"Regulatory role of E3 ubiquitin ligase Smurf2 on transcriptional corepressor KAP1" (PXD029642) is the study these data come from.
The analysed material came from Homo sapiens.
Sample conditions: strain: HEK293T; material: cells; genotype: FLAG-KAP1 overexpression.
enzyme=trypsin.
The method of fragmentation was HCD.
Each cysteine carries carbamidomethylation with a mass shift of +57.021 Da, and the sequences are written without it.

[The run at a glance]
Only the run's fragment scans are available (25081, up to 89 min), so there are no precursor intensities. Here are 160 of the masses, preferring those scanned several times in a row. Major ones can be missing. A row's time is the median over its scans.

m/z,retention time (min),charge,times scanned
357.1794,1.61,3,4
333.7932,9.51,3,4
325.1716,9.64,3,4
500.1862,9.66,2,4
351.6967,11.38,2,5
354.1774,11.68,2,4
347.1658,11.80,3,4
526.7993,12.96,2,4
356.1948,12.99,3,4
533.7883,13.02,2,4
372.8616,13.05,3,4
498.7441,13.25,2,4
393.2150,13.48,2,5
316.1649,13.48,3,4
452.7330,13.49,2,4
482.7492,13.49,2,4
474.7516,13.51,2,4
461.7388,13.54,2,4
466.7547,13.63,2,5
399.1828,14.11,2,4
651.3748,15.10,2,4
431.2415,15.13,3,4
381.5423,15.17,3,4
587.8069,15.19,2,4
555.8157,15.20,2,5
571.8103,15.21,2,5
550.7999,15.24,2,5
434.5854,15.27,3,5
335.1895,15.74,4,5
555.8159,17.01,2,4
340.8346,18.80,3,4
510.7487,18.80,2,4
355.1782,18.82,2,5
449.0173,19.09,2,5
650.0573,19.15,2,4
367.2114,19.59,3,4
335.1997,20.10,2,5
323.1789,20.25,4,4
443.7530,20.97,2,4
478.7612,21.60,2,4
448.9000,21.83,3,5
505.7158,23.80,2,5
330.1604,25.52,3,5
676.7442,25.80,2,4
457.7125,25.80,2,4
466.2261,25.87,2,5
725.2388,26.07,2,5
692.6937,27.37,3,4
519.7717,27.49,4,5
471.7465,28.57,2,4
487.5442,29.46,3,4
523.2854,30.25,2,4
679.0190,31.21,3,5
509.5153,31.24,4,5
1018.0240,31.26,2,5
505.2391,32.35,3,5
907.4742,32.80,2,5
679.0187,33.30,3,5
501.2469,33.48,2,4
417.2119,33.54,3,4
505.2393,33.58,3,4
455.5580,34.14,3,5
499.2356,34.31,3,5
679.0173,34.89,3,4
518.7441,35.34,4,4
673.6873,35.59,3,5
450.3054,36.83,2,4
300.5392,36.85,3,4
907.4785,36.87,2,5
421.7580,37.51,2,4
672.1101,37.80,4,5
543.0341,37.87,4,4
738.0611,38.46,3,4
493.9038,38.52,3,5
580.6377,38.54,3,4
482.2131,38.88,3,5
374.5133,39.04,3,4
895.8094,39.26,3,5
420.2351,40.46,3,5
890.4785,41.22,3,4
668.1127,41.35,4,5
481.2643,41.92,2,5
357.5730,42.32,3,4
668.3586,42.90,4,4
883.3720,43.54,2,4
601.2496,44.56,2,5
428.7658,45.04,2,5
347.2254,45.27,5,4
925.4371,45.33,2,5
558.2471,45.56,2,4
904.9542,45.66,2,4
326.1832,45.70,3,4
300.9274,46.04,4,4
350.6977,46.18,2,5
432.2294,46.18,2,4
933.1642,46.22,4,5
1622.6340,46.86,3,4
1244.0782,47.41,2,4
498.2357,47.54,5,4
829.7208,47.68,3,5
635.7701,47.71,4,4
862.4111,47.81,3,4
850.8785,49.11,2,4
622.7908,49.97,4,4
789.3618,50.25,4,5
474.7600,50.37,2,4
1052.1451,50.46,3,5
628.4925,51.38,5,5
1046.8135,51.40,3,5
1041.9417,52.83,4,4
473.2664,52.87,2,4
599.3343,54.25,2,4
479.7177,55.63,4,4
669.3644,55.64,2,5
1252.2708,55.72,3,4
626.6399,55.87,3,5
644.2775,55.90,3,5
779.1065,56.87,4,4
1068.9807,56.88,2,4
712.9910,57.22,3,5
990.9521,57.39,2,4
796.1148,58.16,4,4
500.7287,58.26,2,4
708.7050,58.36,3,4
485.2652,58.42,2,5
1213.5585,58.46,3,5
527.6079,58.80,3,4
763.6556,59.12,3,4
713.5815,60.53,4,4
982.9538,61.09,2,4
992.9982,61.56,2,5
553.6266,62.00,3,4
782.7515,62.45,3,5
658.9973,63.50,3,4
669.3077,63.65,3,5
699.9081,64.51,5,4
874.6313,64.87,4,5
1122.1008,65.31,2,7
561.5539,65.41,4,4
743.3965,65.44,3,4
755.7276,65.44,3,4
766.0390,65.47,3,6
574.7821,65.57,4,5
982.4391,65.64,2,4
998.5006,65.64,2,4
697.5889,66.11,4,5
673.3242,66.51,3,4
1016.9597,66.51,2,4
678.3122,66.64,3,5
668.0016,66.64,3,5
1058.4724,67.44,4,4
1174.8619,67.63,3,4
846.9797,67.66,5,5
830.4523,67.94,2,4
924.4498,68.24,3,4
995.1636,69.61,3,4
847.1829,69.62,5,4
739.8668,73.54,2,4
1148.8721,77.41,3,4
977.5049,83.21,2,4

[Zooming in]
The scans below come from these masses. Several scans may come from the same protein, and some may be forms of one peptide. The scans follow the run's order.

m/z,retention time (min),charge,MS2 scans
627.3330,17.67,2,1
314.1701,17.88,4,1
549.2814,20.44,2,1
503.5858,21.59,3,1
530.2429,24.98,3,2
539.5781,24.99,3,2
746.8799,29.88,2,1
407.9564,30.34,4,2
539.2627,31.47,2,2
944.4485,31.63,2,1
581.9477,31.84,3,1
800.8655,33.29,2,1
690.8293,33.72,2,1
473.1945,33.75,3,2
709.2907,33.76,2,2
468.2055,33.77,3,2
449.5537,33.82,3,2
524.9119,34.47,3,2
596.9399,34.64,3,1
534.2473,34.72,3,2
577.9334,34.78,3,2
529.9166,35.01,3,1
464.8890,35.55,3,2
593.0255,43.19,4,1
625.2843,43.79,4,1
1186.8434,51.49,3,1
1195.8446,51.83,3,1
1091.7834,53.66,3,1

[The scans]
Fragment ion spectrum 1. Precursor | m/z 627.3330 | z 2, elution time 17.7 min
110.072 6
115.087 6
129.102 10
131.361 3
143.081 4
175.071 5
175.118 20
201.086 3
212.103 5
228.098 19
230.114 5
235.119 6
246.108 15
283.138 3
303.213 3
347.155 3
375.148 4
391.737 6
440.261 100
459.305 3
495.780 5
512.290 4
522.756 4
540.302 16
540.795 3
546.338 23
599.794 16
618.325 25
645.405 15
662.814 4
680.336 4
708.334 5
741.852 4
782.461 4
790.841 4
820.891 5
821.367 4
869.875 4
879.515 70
Match: SSAEPHVSGVKR [99%]
From: Transcription intermediary factor 1-beta (TRIM28, Q13263)
Peak identities:
y1: 175.118
y2: 303.213
y4: 459.305
y5: 546.338
y6: 645.405
y7: 782.461
y7++: 391.737
y8: 879.515
y8++: 440.261
y10++: 540.302
b2: 175.071
b3: 246.108
b4: 375.148
b7: 708.334
y9-H2O++: 495.780
b3-H2O: 228.098
a4: 347.155
a7: 680.336
parent-H2O++: 618.325
internal AE: 201.086
internal PH: 235.119
imm. H: 110.072

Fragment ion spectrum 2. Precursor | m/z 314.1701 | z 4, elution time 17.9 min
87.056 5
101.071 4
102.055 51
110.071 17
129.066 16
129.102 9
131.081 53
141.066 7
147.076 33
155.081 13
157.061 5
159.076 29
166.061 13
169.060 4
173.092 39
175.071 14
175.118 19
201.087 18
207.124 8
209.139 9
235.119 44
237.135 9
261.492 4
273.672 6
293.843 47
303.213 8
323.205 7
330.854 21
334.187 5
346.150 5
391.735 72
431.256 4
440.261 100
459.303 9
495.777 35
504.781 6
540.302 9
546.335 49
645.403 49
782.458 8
Same neutral mass as scan 1, in a different charge state and at about the same time. The peaks in common include that scan's y2, y4, y5, y6, y7, y7++, y8++ and y10++.
Match: SSAEPHVSGVKR [99%]
From: Transcription intermediary factor 1-beta (TRIM28, Q13263)
Peak identities:
y1: 175.118
y2: 303.213
y4: 459.303
y5: 546.335
y5++: 273.672
y6: 645.403
y6++: 323.205
y7: 782.458
y7++: 391.735
y7+++: 261.492
y8++: 440.261
y8+++: 293.843
y9++: 504.781
y10++: 540.302
b2: 175.071
y8-H2O++: 431.256
y9-H2O++: 495.777
b2-H2O: 157.061
a2: 147.076
internal SA-CO: 131.081
internal SA-H2O: 141.066
internal SA: 159.076
internal AE-CO: 173.092
internal AE: 201.087
internal PH-CO: 207.124
internal HV-CO: 209.139
internal PH: 235.119
internal HV: 237.135
internal PHV: 334.187
imm. E: 102.055
imm. H: 110.071

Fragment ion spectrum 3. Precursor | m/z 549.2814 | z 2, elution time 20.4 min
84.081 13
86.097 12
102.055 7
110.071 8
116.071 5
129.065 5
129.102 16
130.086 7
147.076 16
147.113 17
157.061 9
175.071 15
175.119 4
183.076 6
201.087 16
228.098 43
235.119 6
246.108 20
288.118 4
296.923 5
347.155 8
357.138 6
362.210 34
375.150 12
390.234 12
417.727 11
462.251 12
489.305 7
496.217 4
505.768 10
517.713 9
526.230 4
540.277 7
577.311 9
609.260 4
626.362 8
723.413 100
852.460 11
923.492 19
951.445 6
Against scan 2, the neutral mass is about 156.10 Da lighter. Shared peaks include scan 2's b2. Shifted by that mass, divided by the ion's charge: scan 2's y2 to 147.113 (y1 here), y5 to 390.234 (y4 here), y6 to 489.305 (y5 here), y7 to 626.362 (y6 here), y8++ to 362.210 (y7++ here).
Match: SSAEPHVSGVK [99%]
From: Transcription intermediary factor 1-beta (TRIM28, Q13263)
Peak identities:
y1: 147.113
y4: 390.234
y5: 489.305
y6: 626.362
y7: 723.413
y7++: 362.210
y8: 852.460
y9: 923.492
y9++: 462.251
y10++: 505.768
b2: 175.071
b3: 246.108
b4: 375.150
b6: 609.260
b10: 951.445
y1-H2O: 129.102
y1-NH3: 130.086
y8-H2O++: 417.727
b2-H2O: 157.061
b3-H2O: 228.098
b4-H2O: 357.138
a2: 147.076
a4: 347.155
parent-H2O++: 540.277
internal AE-H2O: 183.076
internal AE: 201.087
internal PH: 235.119
internal SAE: 288.118
internal PHVSGV: 577.311
imm. K-NH3: 84.081
imm. E: 102.055
imm. H: 110.071

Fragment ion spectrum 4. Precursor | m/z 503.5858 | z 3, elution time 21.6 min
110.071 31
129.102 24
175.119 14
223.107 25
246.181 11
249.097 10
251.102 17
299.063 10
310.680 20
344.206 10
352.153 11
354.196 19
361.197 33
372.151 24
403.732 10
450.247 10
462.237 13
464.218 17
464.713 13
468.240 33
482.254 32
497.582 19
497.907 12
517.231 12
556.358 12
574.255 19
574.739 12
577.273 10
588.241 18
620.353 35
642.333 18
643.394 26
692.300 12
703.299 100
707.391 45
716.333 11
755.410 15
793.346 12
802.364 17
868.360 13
Match: SRSGEGEVSGLM(ox)RK [90%]
From: Transcription intermediary factor 1-beta (TRIM28, Q13263)
Peak identities:
y3: 450.247
y5: 620.353
y5++: 310.680
y6: 707.391
y6++: 354.196
y7++: 403.732
b5: 517.231
b6: 574.255
b7: 703.299
b7++: 352.153
b8: 802.364
y1-H2O: 129.102
y5-CH4SO: 556.358
b10-H2O++: 464.713
parent-CH4SO+++: 482.254
parent-H2O+++: 497.582
parent-NH3+++: 497.907

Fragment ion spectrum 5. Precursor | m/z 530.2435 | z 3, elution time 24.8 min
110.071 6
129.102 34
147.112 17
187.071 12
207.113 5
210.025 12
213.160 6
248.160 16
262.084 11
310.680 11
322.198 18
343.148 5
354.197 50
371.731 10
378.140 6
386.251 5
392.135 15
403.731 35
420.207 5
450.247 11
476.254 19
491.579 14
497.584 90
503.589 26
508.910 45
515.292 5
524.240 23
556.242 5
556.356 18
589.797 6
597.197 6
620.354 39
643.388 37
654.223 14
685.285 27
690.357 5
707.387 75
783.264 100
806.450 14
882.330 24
Against scan 4, the neutral mass is about 79.97 Da heavier. The peaks in common include scan 4's y3, y5, y5++, y6, y6++ and y7++. Moved by the same mass, divided by the ion's charge: that scan's b5 to 597.197, b6 to 654.223, b7 to 783.264, b7++ to 392.135, b8 to 882.330.
Match: S(ph)RSGEGEVSGLM(ox)RK [55%]; else SRS(ph)GEGEVSGLM(ox)RK [40%]
The fragments leave the site open.
From: Transcription intermediary factor 1-beta (TRIM28, Q13263)
Peak identities, taking the likeliest candidate:
y1: 147.112
y3: 450.247
y5: 620.354
y5++: 310.680
y6: 707.387
y6++: 354.197
y7: 806.450
y7++: 403.731
y11++: 589.797
b5: 597.197
b6: 654.223
b7: 783.264
b7++: 392.135
b8: 882.330
y1-H2O: 129.102
y3-CH4SO: 386.251
y5-CH4SO: 556.356
y6-CH4SO: 643.388
y6-NH3: 690.357
y6-CH4SO++: 322.198
y7-CH4SO++: 371.731
b6-H3PO4: 556.242
b7-H3PO4: 685.285
b7-H3PO4++: 343.148
parent-H3PO4+++: 497.584
parent-CH4SO+++: 508.910
parent-H2O+++: 524.240
internal GE: 187.071

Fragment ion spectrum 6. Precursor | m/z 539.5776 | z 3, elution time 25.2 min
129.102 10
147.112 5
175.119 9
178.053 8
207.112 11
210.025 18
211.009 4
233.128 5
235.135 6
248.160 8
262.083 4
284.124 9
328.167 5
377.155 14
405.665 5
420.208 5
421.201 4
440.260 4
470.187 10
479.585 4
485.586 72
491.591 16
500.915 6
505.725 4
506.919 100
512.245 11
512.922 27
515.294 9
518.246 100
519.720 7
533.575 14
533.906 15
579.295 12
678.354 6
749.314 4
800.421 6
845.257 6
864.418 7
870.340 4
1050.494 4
Match: RSRS(ph)GEGEVSGLM(ox)R [55%]; else RS(ph)RSGEGEVSGLM(ox)R [25%]
The fragments leave the site open.
From: Transcription intermediary factor 1-beta (TRIM28, Q13263)
Peak identities, taking the likeliest candidate:
y1: 175.119
y5: 579.295
y6: 678.354
y8: 864.418
y10: 1050.494
b4++: 284.124
b6++: 377.155
b7++: 405.665
b8++: 470.187
b9++: 519.720
y5-CH4SO: 515.294
y8-CH4SO: 800.421
b4-H3PO4++: 235.135
b6-H3PO4++: 328.167
b8-H3PO4++: 421.201
parent-H3PO4+++: 506.919
parent-CH4SO+++: 518.246
parent-H2O+++: 533.575
parent-NH3+++: 533.906

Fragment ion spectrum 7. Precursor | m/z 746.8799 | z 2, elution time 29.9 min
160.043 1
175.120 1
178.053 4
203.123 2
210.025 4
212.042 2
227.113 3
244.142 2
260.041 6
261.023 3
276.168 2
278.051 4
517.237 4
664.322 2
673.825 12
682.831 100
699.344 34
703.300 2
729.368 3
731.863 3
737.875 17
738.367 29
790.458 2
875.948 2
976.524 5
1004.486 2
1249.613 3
Match: SRSGEGEVSGLMRK [90%]
From: Transcription intermediary factor 1-beta (TRIM28, Q13263)
Peak identities:
y7: 790.458
y9: 976.524
y12: 1249.613
b2: 244.142
b5: 517.237
b7: 703.300
b13++: 673.825
b2-NH3: 227.113
parent-H2O++: 737.875
parent-NH3++: 738.367

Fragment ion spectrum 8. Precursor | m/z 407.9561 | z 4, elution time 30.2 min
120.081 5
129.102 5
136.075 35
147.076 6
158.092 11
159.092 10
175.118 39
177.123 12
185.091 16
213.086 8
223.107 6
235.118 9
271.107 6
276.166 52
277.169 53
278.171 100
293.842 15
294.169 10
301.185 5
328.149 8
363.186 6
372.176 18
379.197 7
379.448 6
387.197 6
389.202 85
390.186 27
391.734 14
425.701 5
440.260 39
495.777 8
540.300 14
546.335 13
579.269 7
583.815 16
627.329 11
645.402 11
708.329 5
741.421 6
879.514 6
Against scan 1, the neutral mass is about 375.14 Da heavier. Shared peaks include scan 1's y1, y5, y6, y7++, y8, y8++ and y10++.
Match: DPYSSAEPHVSGVKR [99%]
From: Transcription intermediary factor 1-beta (TRIM28, Q13263)
Peak identities:
y1: 175.118
y5: 546.335
y6: 645.402
y7++: 391.734
y8: 879.514
y8++: 440.260
y8+++: 293.842
y10++: 540.300
y11++: 583.815
y12++: 627.329
y14++++: 379.197
b2: 213.086
y1-NH3: 158.092
y9-H2O++: 495.777
a2: 185.091
imm. Y: 136.075
y14++++ M+1: 379.448

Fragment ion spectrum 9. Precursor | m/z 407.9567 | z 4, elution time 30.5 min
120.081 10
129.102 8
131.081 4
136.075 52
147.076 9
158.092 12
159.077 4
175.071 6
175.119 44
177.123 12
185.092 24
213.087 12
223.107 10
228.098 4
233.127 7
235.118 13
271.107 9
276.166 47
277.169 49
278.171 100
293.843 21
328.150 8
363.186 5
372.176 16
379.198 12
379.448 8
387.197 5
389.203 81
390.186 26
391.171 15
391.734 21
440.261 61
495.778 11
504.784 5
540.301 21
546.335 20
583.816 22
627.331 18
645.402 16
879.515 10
The same precursor as scan 8 and at about the same time. The peaks in common include that scan's y7++, y8, y8++, y8+++, y10++, y11++, y12++ and y14++++.
Match: DPYSSAEPHVSGVKR [99%]
From: Transcription intermediary factor 1-beta (TRIM28, Q13263)
Peak identities:
y1: 175.119
y5: 546.335
y6: 645.402
y7++: 391.734
y8: 879.515
y8++: 440.261
y8+++: 293.843
y9++: 504.784
y10++: 540.301
y11++: 583.816
y12++: 627.331
y14++++: 379.198
b2: 213.087
y1-NH3: 158.092
y9-H2O++: 495.778
a2: 185.092
internal SA-CO: 131.081
internal SS-CO: 147.076
internal SA: 159.077
internal SS: 175.071
internal PH: 235.118
imm. Y: 136.075
y14++++ M+1: 379.448

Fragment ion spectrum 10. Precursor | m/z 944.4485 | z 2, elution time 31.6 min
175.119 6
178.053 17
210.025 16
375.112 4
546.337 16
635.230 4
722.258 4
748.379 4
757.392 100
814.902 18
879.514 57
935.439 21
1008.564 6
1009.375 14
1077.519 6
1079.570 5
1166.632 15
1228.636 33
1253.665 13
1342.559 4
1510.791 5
Against scan 9, the neutral mass is about 259.08 Da heavier. Recurring here: that scan's y1, y5 and y8.
Match: SGDDPYSSAEPHVSGVKR [90%]
From: Transcription intermediary factor 1-beta (TRIM28, Q13263)
Peak identities:
y1: 175.119
y5: 546.337
y8: 879.514
y9: 1008.564
y11: 1166.632
y12: 1253.665
y14++: 757.392
y15++: 814.902
b4: 375.112
b6: 635.230
b7: 722.258
b10: 1009.375
b13: 1342.559
y14-H2O++: 748.379
parent-H2O++: 935.439

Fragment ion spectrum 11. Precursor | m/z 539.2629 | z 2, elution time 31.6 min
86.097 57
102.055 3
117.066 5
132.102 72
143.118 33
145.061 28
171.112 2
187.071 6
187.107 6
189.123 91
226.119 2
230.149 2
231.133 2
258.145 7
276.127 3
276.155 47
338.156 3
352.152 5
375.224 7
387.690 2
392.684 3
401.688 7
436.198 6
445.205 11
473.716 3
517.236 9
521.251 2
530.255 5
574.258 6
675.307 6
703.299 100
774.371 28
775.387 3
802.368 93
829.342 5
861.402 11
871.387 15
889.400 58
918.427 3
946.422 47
Compared with scan 7, this peptide measures about 415.23 Da lighter. Shared peaks include that scan's b5 and b7. Shifted by that mass: that scan's y7 to 375.224 (y4 here).
Match: SRSGEGEVSGL [99%]
From: Transcription intermediary factor 1-beta (TRIM28, Q13263)
Peak identities:
y1: 132.102
y2: 189.123
y3: 276.155
y4: 375.224
b5: 517.236
b6: 574.258
b7: 703.299
b7++: 352.152
b8: 802.368
b8++: 401.688
b9: 889.400
b9++: 445.205
b10: 946.422
b10++: 473.716
y2-H2O: 171.112
y3-H2O: 258.145
b8-H2O++: 392.684
b9-H2O: 871.387
b9-H2O++: 436.198
a7: 675.307
a8: 774.371
a9: 861.402
a10: 918.427
parent-H2O++: 530.255
internal SG-CO: 117.066
internal SG: 145.061
internal GE: 187.071
internal VS: 187.107
imm. L/I: 86.097
imm. E: 102.055

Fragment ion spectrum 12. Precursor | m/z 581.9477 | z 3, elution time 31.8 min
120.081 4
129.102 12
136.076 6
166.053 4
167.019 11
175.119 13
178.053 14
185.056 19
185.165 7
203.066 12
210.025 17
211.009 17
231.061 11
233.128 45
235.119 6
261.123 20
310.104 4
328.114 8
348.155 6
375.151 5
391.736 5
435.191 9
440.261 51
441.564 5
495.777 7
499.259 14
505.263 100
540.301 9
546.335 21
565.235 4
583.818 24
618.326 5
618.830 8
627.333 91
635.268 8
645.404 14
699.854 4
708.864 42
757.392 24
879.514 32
Against scan 9, this peptide measures about 115.02 Da heavier. Shared peaks include that scan's y5, y6, y7++, y8, y8++, y10++, y11++ and y12++. Shifted by that mass: that scan's b2 to 328.114 (b3 here).
Match: DDPYSSAEPHVSGVKR [99%]
From: Transcription intermediary factor 1-beta (TRIM28, Q13263)
Peak identities:
y1: 175.119
y5: 546.335
y6: 645.404
y7++: 391.736
y8: 879.514
y8++: 440.261
y10++: 540.301
y11++: 583.818
y12++: 627.333
y13++: 708.864
y14++: 757.392
y14+++: 505.263
b2: 231.061
b3: 328.114
y9-H2O++: 495.777
y12-H2O++: 618.326
y13-H2O++: 699.854
b3-H2O: 310.104
a2: 203.066
internal PY-CO: 233.128
internal PH: 235.119
internal PY: 261.123
internal PYS: 348.155
internal SSAE: 375.151
internal PYSSAE: 635.268
imm. Y: 136.076
y12-H2O++ M+1: 618.830

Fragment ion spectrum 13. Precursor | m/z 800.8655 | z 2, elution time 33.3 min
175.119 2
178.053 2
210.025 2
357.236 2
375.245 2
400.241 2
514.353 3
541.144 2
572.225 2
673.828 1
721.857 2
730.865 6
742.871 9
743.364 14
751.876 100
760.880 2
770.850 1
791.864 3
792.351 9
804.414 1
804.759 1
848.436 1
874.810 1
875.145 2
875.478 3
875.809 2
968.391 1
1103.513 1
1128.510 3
Match: RSRS(ph)GEGEVSGLMR [65%]; else RSRSGEGEVS(ph)GLMR [5%]
The fragments leave the site open.
From: Transcription intermediary factor 1-beta (TRIM28, Q13263), if the peptide is right
Peak identities, taking the likeliest candidate:
y1: 175.119
y8: 848.436
b3: 400.241
y11-H3PO4: 1103.513
y13-H3PO4++: 673.828
parent-H3PO4++: 751.876
parent-H2O++: 791.864
parent-NH3++: 792.351

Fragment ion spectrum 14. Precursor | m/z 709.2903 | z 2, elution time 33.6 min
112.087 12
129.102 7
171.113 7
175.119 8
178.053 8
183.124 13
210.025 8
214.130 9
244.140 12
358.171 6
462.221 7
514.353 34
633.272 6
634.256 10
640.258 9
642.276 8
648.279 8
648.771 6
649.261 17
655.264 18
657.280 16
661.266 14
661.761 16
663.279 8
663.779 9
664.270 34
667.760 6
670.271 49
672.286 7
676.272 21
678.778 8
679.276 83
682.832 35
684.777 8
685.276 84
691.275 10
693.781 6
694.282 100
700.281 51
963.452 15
Match: unknown

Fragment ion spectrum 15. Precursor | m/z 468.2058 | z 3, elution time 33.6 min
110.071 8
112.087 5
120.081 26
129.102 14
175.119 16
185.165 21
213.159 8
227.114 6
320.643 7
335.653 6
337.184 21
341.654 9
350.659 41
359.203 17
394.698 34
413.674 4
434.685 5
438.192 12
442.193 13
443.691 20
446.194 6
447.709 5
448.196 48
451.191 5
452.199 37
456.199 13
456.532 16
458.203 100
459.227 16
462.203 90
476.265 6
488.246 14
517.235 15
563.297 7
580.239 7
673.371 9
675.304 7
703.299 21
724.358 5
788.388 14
Match: no reliable match

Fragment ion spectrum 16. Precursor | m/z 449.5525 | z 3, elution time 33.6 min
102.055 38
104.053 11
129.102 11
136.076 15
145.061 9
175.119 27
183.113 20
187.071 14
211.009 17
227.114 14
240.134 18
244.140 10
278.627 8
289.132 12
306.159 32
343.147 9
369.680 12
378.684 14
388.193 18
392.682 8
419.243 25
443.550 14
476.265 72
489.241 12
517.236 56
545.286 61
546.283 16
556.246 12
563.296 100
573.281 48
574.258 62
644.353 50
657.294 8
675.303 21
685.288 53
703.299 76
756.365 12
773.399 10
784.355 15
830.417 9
Relative to scan 7, this peptide measures about 146.11 Da lighter. Shared peaks include scan 7's b2 and b5. Moved by the same mass: that scan's y9 to 830.417 (y8 here).
Match: SRSGEGE(-h2o)VSGLMR [60%]; else SRSGEGEVS(-h2o)GLMR [10%]
The fragments leave the site open.
From: Transcription intermediary factor 1-beta (TRIM28, Q13263), if the peptide is right
Peak identities, taking the likeliest candidate:
y1: 175.119
y2: 306.159
y3: 419.243
y4: 476.265
y5: 563.296
y7: 773.399
y8: 830.417
b2: 244.140
b4: 388.193
b5: 517.236
b6: 574.258
b7: 685.288
b7++: 343.147
b8: 784.355
b8++: 392.682
y2-NH3: 289.132
y5-H2O: 545.286
y6-H2O: 644.353
y7-NH3: 756.365
y7-NH3++: 378.684
b2-NH3: 227.114
b6-H2O: 556.246
b6-H2O++: 278.627
a5: 489.241
a7: 657.294
parent-H2O+++: 443.550
internal SG: 145.061
internal GE: 187.071
imm. E: 102.055
imm. M: 104.053

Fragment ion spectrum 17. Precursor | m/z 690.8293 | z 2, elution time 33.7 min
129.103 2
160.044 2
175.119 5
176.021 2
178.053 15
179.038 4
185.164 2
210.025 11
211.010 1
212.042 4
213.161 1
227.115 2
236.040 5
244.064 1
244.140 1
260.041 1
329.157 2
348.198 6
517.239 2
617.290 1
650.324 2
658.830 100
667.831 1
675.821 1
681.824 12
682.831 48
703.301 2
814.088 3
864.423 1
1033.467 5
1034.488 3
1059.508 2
Against scan 7, this peptide measures about 112.10 Da lighter. The peaks in common include scan 7's b2, b5 and b7. Moved by the same mass: scan 7's y9 to 864.423 (y8 here).
Match: SRSGEGEVSGLM(ox)R [90%]
From: Transcription intermediary factor 1-beta (TRIM28, Q13263)
Peak identities:
y1: 175.119
y8: 864.423
b2: 244.140
b5: 517.239
b7: 703.301
b11: 1059.508
y10-NH3: 1033.467
b2-NH3: 227.115
parent-CH4SO++: 658.830
parent-H2O++: 681.824

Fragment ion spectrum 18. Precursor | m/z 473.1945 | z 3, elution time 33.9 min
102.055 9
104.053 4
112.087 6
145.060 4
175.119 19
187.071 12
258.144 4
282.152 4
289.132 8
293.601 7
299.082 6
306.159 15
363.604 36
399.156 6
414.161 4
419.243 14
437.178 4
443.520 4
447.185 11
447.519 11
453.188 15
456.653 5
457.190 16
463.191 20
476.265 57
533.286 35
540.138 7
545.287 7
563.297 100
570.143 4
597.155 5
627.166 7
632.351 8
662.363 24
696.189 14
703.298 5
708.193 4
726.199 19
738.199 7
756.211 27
Match: SRSGEGEVSGLMR plus an iron(III) ion in place of three protons (+52.911 Da), site not determined [90%]
From: Transcription intermediary factor 1-beta (TRIM28, Q13263)
Peak identities:
y1: 175.119
y2: 306.159
y3: 419.243
y4: 476.265
y5: 563.297
y5++: 282.152
y6: 662.363
b5: 570.143
b6: 627.166
b7: 756.211
y2-NH3: 289.132
y5-H2O: 545.287
b7-H2O: 738.199
internal SG: 145.060
internal GE: 187.071
internal SGL: 258.144
imm. E: 102.055
imm. M: 104.053
imm. R-NH3: 112.087

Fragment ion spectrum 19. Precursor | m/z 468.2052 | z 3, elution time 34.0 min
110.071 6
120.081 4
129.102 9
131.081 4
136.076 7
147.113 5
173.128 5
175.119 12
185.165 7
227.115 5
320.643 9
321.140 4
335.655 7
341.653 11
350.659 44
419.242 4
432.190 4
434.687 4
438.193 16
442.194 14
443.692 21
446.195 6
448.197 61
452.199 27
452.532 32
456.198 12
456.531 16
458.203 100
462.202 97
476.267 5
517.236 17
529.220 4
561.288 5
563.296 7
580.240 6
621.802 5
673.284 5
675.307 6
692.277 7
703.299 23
Match: none found

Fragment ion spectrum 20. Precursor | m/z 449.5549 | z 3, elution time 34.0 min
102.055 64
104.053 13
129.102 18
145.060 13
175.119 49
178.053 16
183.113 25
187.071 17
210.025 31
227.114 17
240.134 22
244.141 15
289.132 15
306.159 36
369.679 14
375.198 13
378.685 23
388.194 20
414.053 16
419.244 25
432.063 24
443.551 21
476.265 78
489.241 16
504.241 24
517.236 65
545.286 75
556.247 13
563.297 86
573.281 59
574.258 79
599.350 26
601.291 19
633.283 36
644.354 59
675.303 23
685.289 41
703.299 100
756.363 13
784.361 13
Compared with scan 17, the neutral mass is about 34.00 Da lighter. The peaks in common include scan 17's b2, b5, b7 and y1.
Match: SRSGEGEVS(-h2o)GLMR [60%]; else SRSGEGE(-h2o)VSGLMR [15%]
The fragments leave the site open.
From: Transcription intermediary factor 1-beta (TRIM28, Q13263), if the peptide is right
Peak identities, taking the likeliest candidate:
y1: 175.119
y2: 306.159
y3: 419.244
y4: 476.265
y5: 545.286
y6: 644.354
b2: 244.141
b4: 388.194
b5: 517.236
b6: 574.258
b7: 703.299
y2-NH3: 289.132
y7-NH3: 756.363
y7-NH3++: 378.685
b2-NH3: 227.114
b6-H2O: 556.247
b7-H2O: 685.289
b8-H2O: 784.361
a5: 489.241
a7: 675.303
parent-H2O+++: 443.551
internal SG: 145.060
internal GE: 187.071
internal S(-h2o)GL: 240.134
imm. E: 102.055
imm. M: 104.053

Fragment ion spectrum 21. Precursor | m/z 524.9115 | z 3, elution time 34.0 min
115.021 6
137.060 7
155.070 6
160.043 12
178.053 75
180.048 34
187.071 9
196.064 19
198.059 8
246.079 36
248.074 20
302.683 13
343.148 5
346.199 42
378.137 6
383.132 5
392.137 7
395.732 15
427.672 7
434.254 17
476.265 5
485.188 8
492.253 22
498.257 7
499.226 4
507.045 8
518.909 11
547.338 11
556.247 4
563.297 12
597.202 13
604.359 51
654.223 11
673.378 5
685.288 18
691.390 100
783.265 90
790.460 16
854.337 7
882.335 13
Relative to scan 7, this peptide measures about 79.97 Da heavier. Shared peaks include scan 7's y7. Moved by the same mass: that scan's b5 to 597.202, b7 to 783.265.
Match: S(ph)RSGEGEVSGLMRK [60%]; else SRS(ph)GEGEVSGLMRK [40%]
The fragments leave the site open.
From: Transcription intermediary factor 1-beta (TRIM28, Q13263)
Peak identities, taking the likeliest candidate:
y3: 434.254
y4: 547.338
y5: 604.359
y5++: 302.683
y6: 691.390
y6++: 346.199
y7: 790.460
y7++: 395.732
b5: 597.202
b6: 654.223
b7: 783.265
b7++: 392.137
b8: 882.335
b9++: 485.188
y6-H2O: 673.378
b5-H3PO4: 499.226
b6-H3PO4: 556.247
b7-H3PO4: 685.288
b7-H3PO4++: 343.148
b7-H2O++: 383.132
a8: 854.337
parent-H3PO4+++: 492.253
parent-H2O+++: 518.909
internal GE: 187.071

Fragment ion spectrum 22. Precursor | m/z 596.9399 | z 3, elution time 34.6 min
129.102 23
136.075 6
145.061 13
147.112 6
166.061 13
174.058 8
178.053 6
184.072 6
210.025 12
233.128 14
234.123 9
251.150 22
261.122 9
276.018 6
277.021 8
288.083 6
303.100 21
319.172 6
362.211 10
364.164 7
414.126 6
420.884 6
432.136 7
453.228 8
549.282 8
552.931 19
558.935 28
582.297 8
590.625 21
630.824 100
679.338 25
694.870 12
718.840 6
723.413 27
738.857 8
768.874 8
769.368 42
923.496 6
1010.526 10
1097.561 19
Compared with scan 3, the neutral mass is about 691.25 Da heavier. Shared peaks include scan 3's y1, y7, y7++ and y9.
Match: GSGDDPYSSAEPHVSGVK [90%]
From: Transcription intermediary factor 1-beta (TRIM28, Q13263)
Peak identities:
y1: 147.112
y7: 723.413
y7++: 362.211
y9: 923.496
y10: 1010.526
y11: 1097.561
y11++: 549.282
y13++: 679.338
b2: 145.061
b5: 432.136
y1-H2O: 129.102
b3-H2O: 184.072
b5-H2O: 414.126
internal PY-CO: 233.128
internal PY: 261.122
internal GDD: 288.083
internal EPH: 364.164
imm. Y: 136.075

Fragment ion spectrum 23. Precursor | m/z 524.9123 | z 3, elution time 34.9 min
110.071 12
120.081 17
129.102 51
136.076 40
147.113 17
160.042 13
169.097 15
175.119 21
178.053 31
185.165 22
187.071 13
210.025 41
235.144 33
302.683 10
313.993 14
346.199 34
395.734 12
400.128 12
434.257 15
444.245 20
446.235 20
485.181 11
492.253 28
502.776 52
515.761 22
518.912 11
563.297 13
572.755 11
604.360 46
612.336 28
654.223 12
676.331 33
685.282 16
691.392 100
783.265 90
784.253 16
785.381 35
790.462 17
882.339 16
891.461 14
Match: S(ph)RSGEGEVSGLMRK [60%]; else SRS(ph)GEGEVSGLMRK [25%]
The fragments leave the site open.
From: Transcription intermediary factor 1-beta (TRIM28, Q13263)
Peak identities, taking the likeliest candidate:
y1: 147.113
y3: 434.257
y5: 604.360
y5++: 302.683
y6: 691.392
y6++: 346.199
y7: 790.462
y7++: 395.734
b6: 654.223
b7: 783.265
b8: 882.339
b9++: 485.181
y1-H2O: 129.102
b7-H3PO4: 685.282
parent-H3PO4+++: 492.253
parent-H2O+++: 518.912
internal GE: 187.071

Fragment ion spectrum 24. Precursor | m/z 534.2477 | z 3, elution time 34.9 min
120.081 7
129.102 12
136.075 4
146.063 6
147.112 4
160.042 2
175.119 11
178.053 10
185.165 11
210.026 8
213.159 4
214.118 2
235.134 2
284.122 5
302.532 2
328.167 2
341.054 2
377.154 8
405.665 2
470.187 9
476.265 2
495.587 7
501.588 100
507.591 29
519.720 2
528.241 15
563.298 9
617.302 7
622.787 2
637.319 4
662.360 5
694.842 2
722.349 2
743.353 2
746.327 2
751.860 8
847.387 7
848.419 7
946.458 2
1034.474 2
Relative to scan 18, this peptide measures about 183.16 Da heavier. The peaks in common include that scan's y1, y4, y5 and y6.
Match: RSRS(ph)GEGEVSGLMR [65%]; else RS(ph)RSGEGEVSGLMR [30%]
The fragments leave the site open.
From: Transcription intermediary factor 1-beta (TRIM28, Q13263)
Peak identities, taking the likeliest candidate:
y1: 175.119
y4: 476.265
y5: 563.298
y6: 662.360
y8: 848.419
y10: 1034.474
b4++: 284.122
b6++: 377.154
b7++: 405.665
b8++: 470.187
b9++: 519.720
b4-H3PO4++: 235.134
b6-H3PO4++: 328.167
parent-H3PO4+++: 501.588
parent-H2O+++: 528.241

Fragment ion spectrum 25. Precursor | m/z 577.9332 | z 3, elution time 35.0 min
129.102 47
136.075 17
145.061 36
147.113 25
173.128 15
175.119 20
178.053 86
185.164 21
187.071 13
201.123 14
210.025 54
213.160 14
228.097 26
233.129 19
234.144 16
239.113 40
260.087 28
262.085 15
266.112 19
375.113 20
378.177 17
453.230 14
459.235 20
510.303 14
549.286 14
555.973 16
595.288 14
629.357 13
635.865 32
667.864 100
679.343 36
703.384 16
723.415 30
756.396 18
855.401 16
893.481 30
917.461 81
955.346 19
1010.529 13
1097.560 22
Compared with scan 22, the neutral mass is about 57.02 Da lighter. The peaks in common include scan 22's y1, y7, y10, y11, y11++ and y13++. Moved by the same mass: scan 22's b5 to 375.113 (b4 here).
Match: SGDDPYSSAEPHVSGVK [90%]
From: Transcription intermediary factor 1-beta (TRIM28, Q13263)
Peak identities:
y1: 147.113
y7: 723.415
y10: 1010.529
y11: 1097.560
y11++: 549.286
y13++: 679.343
b2: 145.061
b3: 260.087
b4: 375.113
y1-H2O: 129.102
imm. Y: 136.075

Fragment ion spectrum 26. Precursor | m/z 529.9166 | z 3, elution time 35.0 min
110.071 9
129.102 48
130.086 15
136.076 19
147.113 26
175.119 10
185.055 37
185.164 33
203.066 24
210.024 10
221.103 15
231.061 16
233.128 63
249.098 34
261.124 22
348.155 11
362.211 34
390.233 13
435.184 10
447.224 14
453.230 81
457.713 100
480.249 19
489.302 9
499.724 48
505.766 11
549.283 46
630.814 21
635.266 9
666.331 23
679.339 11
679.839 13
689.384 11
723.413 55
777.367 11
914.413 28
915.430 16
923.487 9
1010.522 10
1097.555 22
Relative to scan 25, this peptide measures about 144.05 Da lighter. The peaks in common include scan 25's y1, y7, y10, y11, y11++ and y13++. Shifted by that mass: that scan's b4 to 231.061 (b2 here).
Match: DDPYSSAEPHVSGVK [99%]
From: Transcription intermediary factor 1-beta (TRIM28, Q13263)
Peak identities:
y1: 147.113
y4: 390.233
y5: 489.302
y7: 723.413
y7++: 362.211
y9: 923.487
y10: 1010.522
y10++: 505.766
y11: 1097.555
y11++: 549.283
y12++: 630.814
y13++: 679.339
y13+++: 453.230
b2: 231.061
y1-H2O: 129.102
y1-NH3: 130.086
a2: 203.066
internal PYS: 348.155
internal PYSS: 435.184
internal PYSSAE: 635.266
imm. H: 110.071
imm. Y: 136.076
y13++ M+1: 679.839

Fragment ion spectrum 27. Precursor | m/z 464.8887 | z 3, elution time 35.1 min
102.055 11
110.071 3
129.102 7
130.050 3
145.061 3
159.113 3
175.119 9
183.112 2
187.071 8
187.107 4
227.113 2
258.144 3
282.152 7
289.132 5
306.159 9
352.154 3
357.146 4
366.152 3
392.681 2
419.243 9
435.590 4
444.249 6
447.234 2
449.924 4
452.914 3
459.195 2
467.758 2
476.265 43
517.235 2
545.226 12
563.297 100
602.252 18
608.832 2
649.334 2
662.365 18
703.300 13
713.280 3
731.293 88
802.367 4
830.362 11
Relative to scan 18, the neutral mass is about 24.92 Da lighter. Recurring here: scan 18's y1, y2, y3, y4, y5, y5++ and y6. Shifted by that mass: scan 18's b5 to 545.226, b6 to 602.252, b7 to 731.293.
Match: SRS(fo)GEGEVSGLMR [50%]; else (fo)-SRSGEGEVSGLMR [25%]; else S(fo)RSGEGEVSGLMR [10%]
The fragments leave the site open.
From: Transcription intermediary factor 1-beta (TRIM28, Q13263)
Peak identities, taking the likeliest candidate:
y1: 175.119
y2: 306.159
y3: 419.243
y4: 476.265
y5: 563.297
y5++: 282.152
y6: 662.365
b5: 545.226
b6: 602.252
b7: 731.293
b7++: 366.152
b8: 830.362
y2-NH3: 289.132
b2-NH3: 227.113
b7-H2O: 713.280
b7-H2O++: 357.146
a5: 517.235
a7: 703.300
a8: 802.367
internal SG: 145.061
internal VS-CO: 159.113
internal GE: 187.071
internal VS: 187.107
internal SGL: 258.144
imm. E: 102.055

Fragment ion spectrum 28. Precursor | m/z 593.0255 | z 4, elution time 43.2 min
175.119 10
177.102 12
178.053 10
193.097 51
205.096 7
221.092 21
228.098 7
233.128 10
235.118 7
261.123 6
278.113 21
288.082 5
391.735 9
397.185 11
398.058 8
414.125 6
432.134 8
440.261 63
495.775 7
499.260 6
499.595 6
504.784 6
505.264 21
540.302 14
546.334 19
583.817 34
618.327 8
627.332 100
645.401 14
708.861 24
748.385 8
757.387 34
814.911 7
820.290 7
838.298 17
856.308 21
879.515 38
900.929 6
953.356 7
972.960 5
Relative to scan 10, the neutral mass is about 481.19 Da heavier. Recurring here: scan 10's y1, y5, y8, y14++ and y15++. Shifted by that mass: that scan's b4 to 856.308 (b9 here).
Match: GYGFGSGDDPYSSAEPHVSGVKR [99%]
From: Transcription intermediary factor 1-beta (TRIM28, Q13263)
Peak identities:
y1: 175.119
y5: 546.334
y6: 645.401
y7++: 391.735
y8: 879.515
y8++: 440.261
y9++: 504.784
y10++: 540.302
y11++: 583.817
y12++: 627.332
y13++: 708.861
y14++: 757.387
y14+++: 505.264
y15++: 814.911
y17++: 900.929
y19++: 972.960
b2: 221.092
b3: 278.113
b9: 856.308
b10: 953.356
y9-H2O++: 495.775
y12-H2O++: 618.327
y14-H2O++: 748.385
b9-H2O: 838.298
a2: 193.097
internal GF-CO: 177.102
internal GF: 205.096
internal PY-CO: 233.128
internal PH: 235.118
internal PY: 261.123
internal GDD: 288.082

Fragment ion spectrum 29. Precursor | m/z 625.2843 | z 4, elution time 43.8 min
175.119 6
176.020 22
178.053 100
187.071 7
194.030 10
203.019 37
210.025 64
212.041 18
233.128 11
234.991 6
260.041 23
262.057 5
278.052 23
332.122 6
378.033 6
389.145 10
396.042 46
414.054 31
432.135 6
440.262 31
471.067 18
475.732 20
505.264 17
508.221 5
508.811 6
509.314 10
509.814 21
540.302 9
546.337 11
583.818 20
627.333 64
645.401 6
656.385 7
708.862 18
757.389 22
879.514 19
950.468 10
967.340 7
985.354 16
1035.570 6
Against scan 28, the neutral mass is about 129.04 Da heavier. The peaks in common include scan 28's y8, y8++, y10++, y11++, y12++, y13++, y14++ and y14+++. Moved by the same mass: that scan's b9 to 985.354 (b10 here).
Match: EGYGFGSGDDPYSSAEPHVSGVKR [90%]
From: Transcription intermediary factor 1-beta (TRIM28, Q13263)
Peak identities:
y1: 175.119
y5: 546.337
y6: 645.401
y8: 879.514
y8++: 440.262
y10++: 540.302
y11++: 583.818
y12++: 627.333
y13++: 708.862
y14++: 757.389
y14+++: 505.264
b2: 187.071
b10: 985.354
b3-H2O: 332.122
b4-H2O: 389.145
b10-H2O: 967.340

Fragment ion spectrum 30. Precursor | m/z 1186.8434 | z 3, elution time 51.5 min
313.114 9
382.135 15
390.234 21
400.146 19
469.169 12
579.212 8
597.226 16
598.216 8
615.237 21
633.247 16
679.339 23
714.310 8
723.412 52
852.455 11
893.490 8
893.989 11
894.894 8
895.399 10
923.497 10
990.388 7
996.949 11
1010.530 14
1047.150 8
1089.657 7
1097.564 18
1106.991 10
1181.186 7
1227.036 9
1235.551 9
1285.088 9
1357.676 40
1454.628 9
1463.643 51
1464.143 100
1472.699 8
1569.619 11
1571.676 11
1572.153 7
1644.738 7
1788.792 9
Against scan 22, this peptide measures about 1769.71 Da heavier. The peaks in common include scan 22's y7, y9, y10, y11 and y13++.
Match: QGSGSSQ(deam)PMEVQEGYGFGSGDDPYSSAEPHVSGVK [55%]; else Q(deam)GSGSSQPMEVQEGYGFGSGDDPYSSAEPHVSGVK [35%]
The fragments leave the site open.
From: Transcription intermediary factor 1-beta (TRIM28, Q13263)
Peak identities, taking the likeliest candidate:
y4: 390.234
y7: 723.412
y8: 852.455
y9: 923.497
y10: 1010.530
y11: 1097.564
y13: 1357.676
y13++: 679.339
y14: 1472.699
y16: 1644.738
y18: 1788.792
y18++: 894.894
y20++: 996.949
y22++: 1106.991
y24++: 1235.551
y25++: 1285.088
y28++: 1463.643
y30++: 1571.676
b7: 633.247
b10: 990.388
y24-NH3++: 1227.036
y28-H2O++: 1454.628
b4-NH3: 313.114
b5-NH3: 400.146
b7-H2O: 615.237
parent-NH3+++: 1181.186
internal PMEVQE: 714.310
y18++ M+1: 895.399
y28++ M+1: 1464.143

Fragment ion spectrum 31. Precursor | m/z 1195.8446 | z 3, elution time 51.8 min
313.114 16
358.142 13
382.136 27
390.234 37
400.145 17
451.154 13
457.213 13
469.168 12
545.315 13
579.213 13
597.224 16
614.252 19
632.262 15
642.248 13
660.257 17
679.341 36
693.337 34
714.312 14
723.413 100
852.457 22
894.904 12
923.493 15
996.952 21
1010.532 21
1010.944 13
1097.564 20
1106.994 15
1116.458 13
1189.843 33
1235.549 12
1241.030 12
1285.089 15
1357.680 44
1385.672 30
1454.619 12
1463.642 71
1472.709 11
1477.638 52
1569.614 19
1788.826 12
Match: QGSGSS(fo)QPMEVQEGYGFGSGDDPYSSAEPHVSGVK [30%]
From: Transcription intermediary factor 1-beta (TRIM28, Q13263), if the peptide is right
Peak identities:
y4: 390.234
y7: 723.413
y8: 852.457
y9: 923.493
y10: 1010.532
y11: 1097.564
y13: 1357.680
y13++: 679.341
y14: 1472.709
y18: 1788.826
y18++: 894.904
y20++: 996.952
y22++: 1106.994
y24++: 1235.549
y25++: 1285.089
y28++: 1463.642
b7: 660.257
b11: 1116.458
y28-H2O++: 1454.619
b4-NH3: 313.114
b5-NH3: 400.145
b7-H2O: 642.248
a7: 632.262
parent-H2O+++: 1189.843
internal PME: 358.142
internal PMEV: 457.213
internal PMEVQE: 714.312

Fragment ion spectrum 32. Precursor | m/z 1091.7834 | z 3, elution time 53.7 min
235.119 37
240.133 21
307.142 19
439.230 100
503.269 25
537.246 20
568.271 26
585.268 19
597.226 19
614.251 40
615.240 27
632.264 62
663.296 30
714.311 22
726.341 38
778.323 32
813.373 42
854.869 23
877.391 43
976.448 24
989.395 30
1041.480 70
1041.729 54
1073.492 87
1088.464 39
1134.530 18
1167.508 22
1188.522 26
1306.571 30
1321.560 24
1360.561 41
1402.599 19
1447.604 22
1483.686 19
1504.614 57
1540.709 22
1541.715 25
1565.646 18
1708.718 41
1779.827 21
Match: QGSGSSQPMEVQEGYGFGSGDDPYSSAEPHVS [90%]
From: Transcription intermediary factor 1-beta (TRIM28, Q13263)
Peak identities:
y4: 439.230
y5: 568.271
y7: 726.341
y8: 813.373
y9: 976.448
y10: 1073.492
y10++: 537.246
y11: 1188.522
y13: 1360.561
y14: 1447.604
y15: 1504.614
y17: 1708.718
y17++: 854.869
y25++: 1321.560
b7: 632.264
b10: 989.395
b11: 1088.464
b14: 1402.599
b15: 1565.646
b7-H2O: 614.251
b7-NH3: 615.240
internal PH: 235.119
internal PMEVQ: 585.268
internal PMEVQE: 714.311

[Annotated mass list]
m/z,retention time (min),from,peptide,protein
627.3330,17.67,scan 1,SSAEPHVSGVKR,TRIM28
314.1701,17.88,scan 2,SSAEPHVSGVKR,TRIM28
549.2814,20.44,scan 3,SSAEPHVSGVK,TRIM28
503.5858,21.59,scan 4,SRSGEGEVSGLM(ox)RK,TRIM28
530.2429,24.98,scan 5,S(ph)RSGEGEVSGLM(ox)RK (site uncertain),TRIM28
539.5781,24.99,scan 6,RSRS(ph)GEGEVSGLM(ox)R (site uncertain),TRIM28
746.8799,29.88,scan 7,SRSGEGEVSGLMRK,TRIM28
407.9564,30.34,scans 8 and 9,DPYSSAEPHVSGVKR,TRIM28
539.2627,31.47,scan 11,SRSGEGEVSGL,TRIM28
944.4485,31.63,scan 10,SGDDPYSSAEPHVSGVKR,TRIM28
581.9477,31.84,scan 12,DDPYSSAEPHVSGVKR,TRIM28
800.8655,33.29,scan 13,RSRS(ph)GEGEVSGLMR (uncertain),"TRIM28, if the peptide is right"
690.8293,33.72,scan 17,SRSGEGEVSGLM(ox)R,TRIM28
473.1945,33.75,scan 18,SRSGEGEVSGLMR with an iron(III) ion in place of three protons (+52.911 Da); the site is not settled,TRIM28
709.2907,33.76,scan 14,unlabelled,-
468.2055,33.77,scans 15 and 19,unlabelled,-
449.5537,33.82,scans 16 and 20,SRSGEGE(-h2o)VSGLMR (uncertain),"TRIM28, if the peptide is right"
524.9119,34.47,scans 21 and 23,S(ph)RSGEGEVSGLMRK (site uncertain),TRIM28
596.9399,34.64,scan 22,GSGDDPYSSAEPHVSGVK,TRIM28
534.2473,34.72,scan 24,RSRS(ph)GEGEVSGLMR (site uncertain),TRIM28
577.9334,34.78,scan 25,SGDDPYSSAEPHVSGVK,TRIM28
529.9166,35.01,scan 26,DDPYSSAEPHVSGVK,TRIM28
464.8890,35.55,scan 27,SRS(fo)GEGEVSGLMR (site uncertain),TRIM28
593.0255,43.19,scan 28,GYGFGSGDDPYSSAEPHVSGVKR,TRIM28
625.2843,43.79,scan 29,EGYGFGSGDDPYSSAEPHVSGVKR,TRIM28
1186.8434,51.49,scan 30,QGSGSSQ(deam)PMEVQEGYGFGSGDDPYSSAEPHVSGVK (site uncertain),TRIM28
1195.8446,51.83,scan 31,QGSGSS(fo)QPMEVQEGYGFGSGDDPYSSAEPHVSGVK (only a guess),"TRIM28, if the peptide is right"
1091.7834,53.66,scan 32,QGSGSSQPMEVQEGYGFGSGDDPYSSAEPHVS,TRIM28

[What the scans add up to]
- Scans 1, 2, 3, 4, 5, 6, 7, 8, 9, 10, 11, 12, 17, 18, 21, 22, 23, 24, 25, 26, 27, 28, 29, 30 and 32: 16 peptides of Transcription intermediary factor 1-beta (TRIM28, Q13263). These scans cover residues 435-484 of its 835 residues. Scans 13, 16, 20 and 31 may belong here too.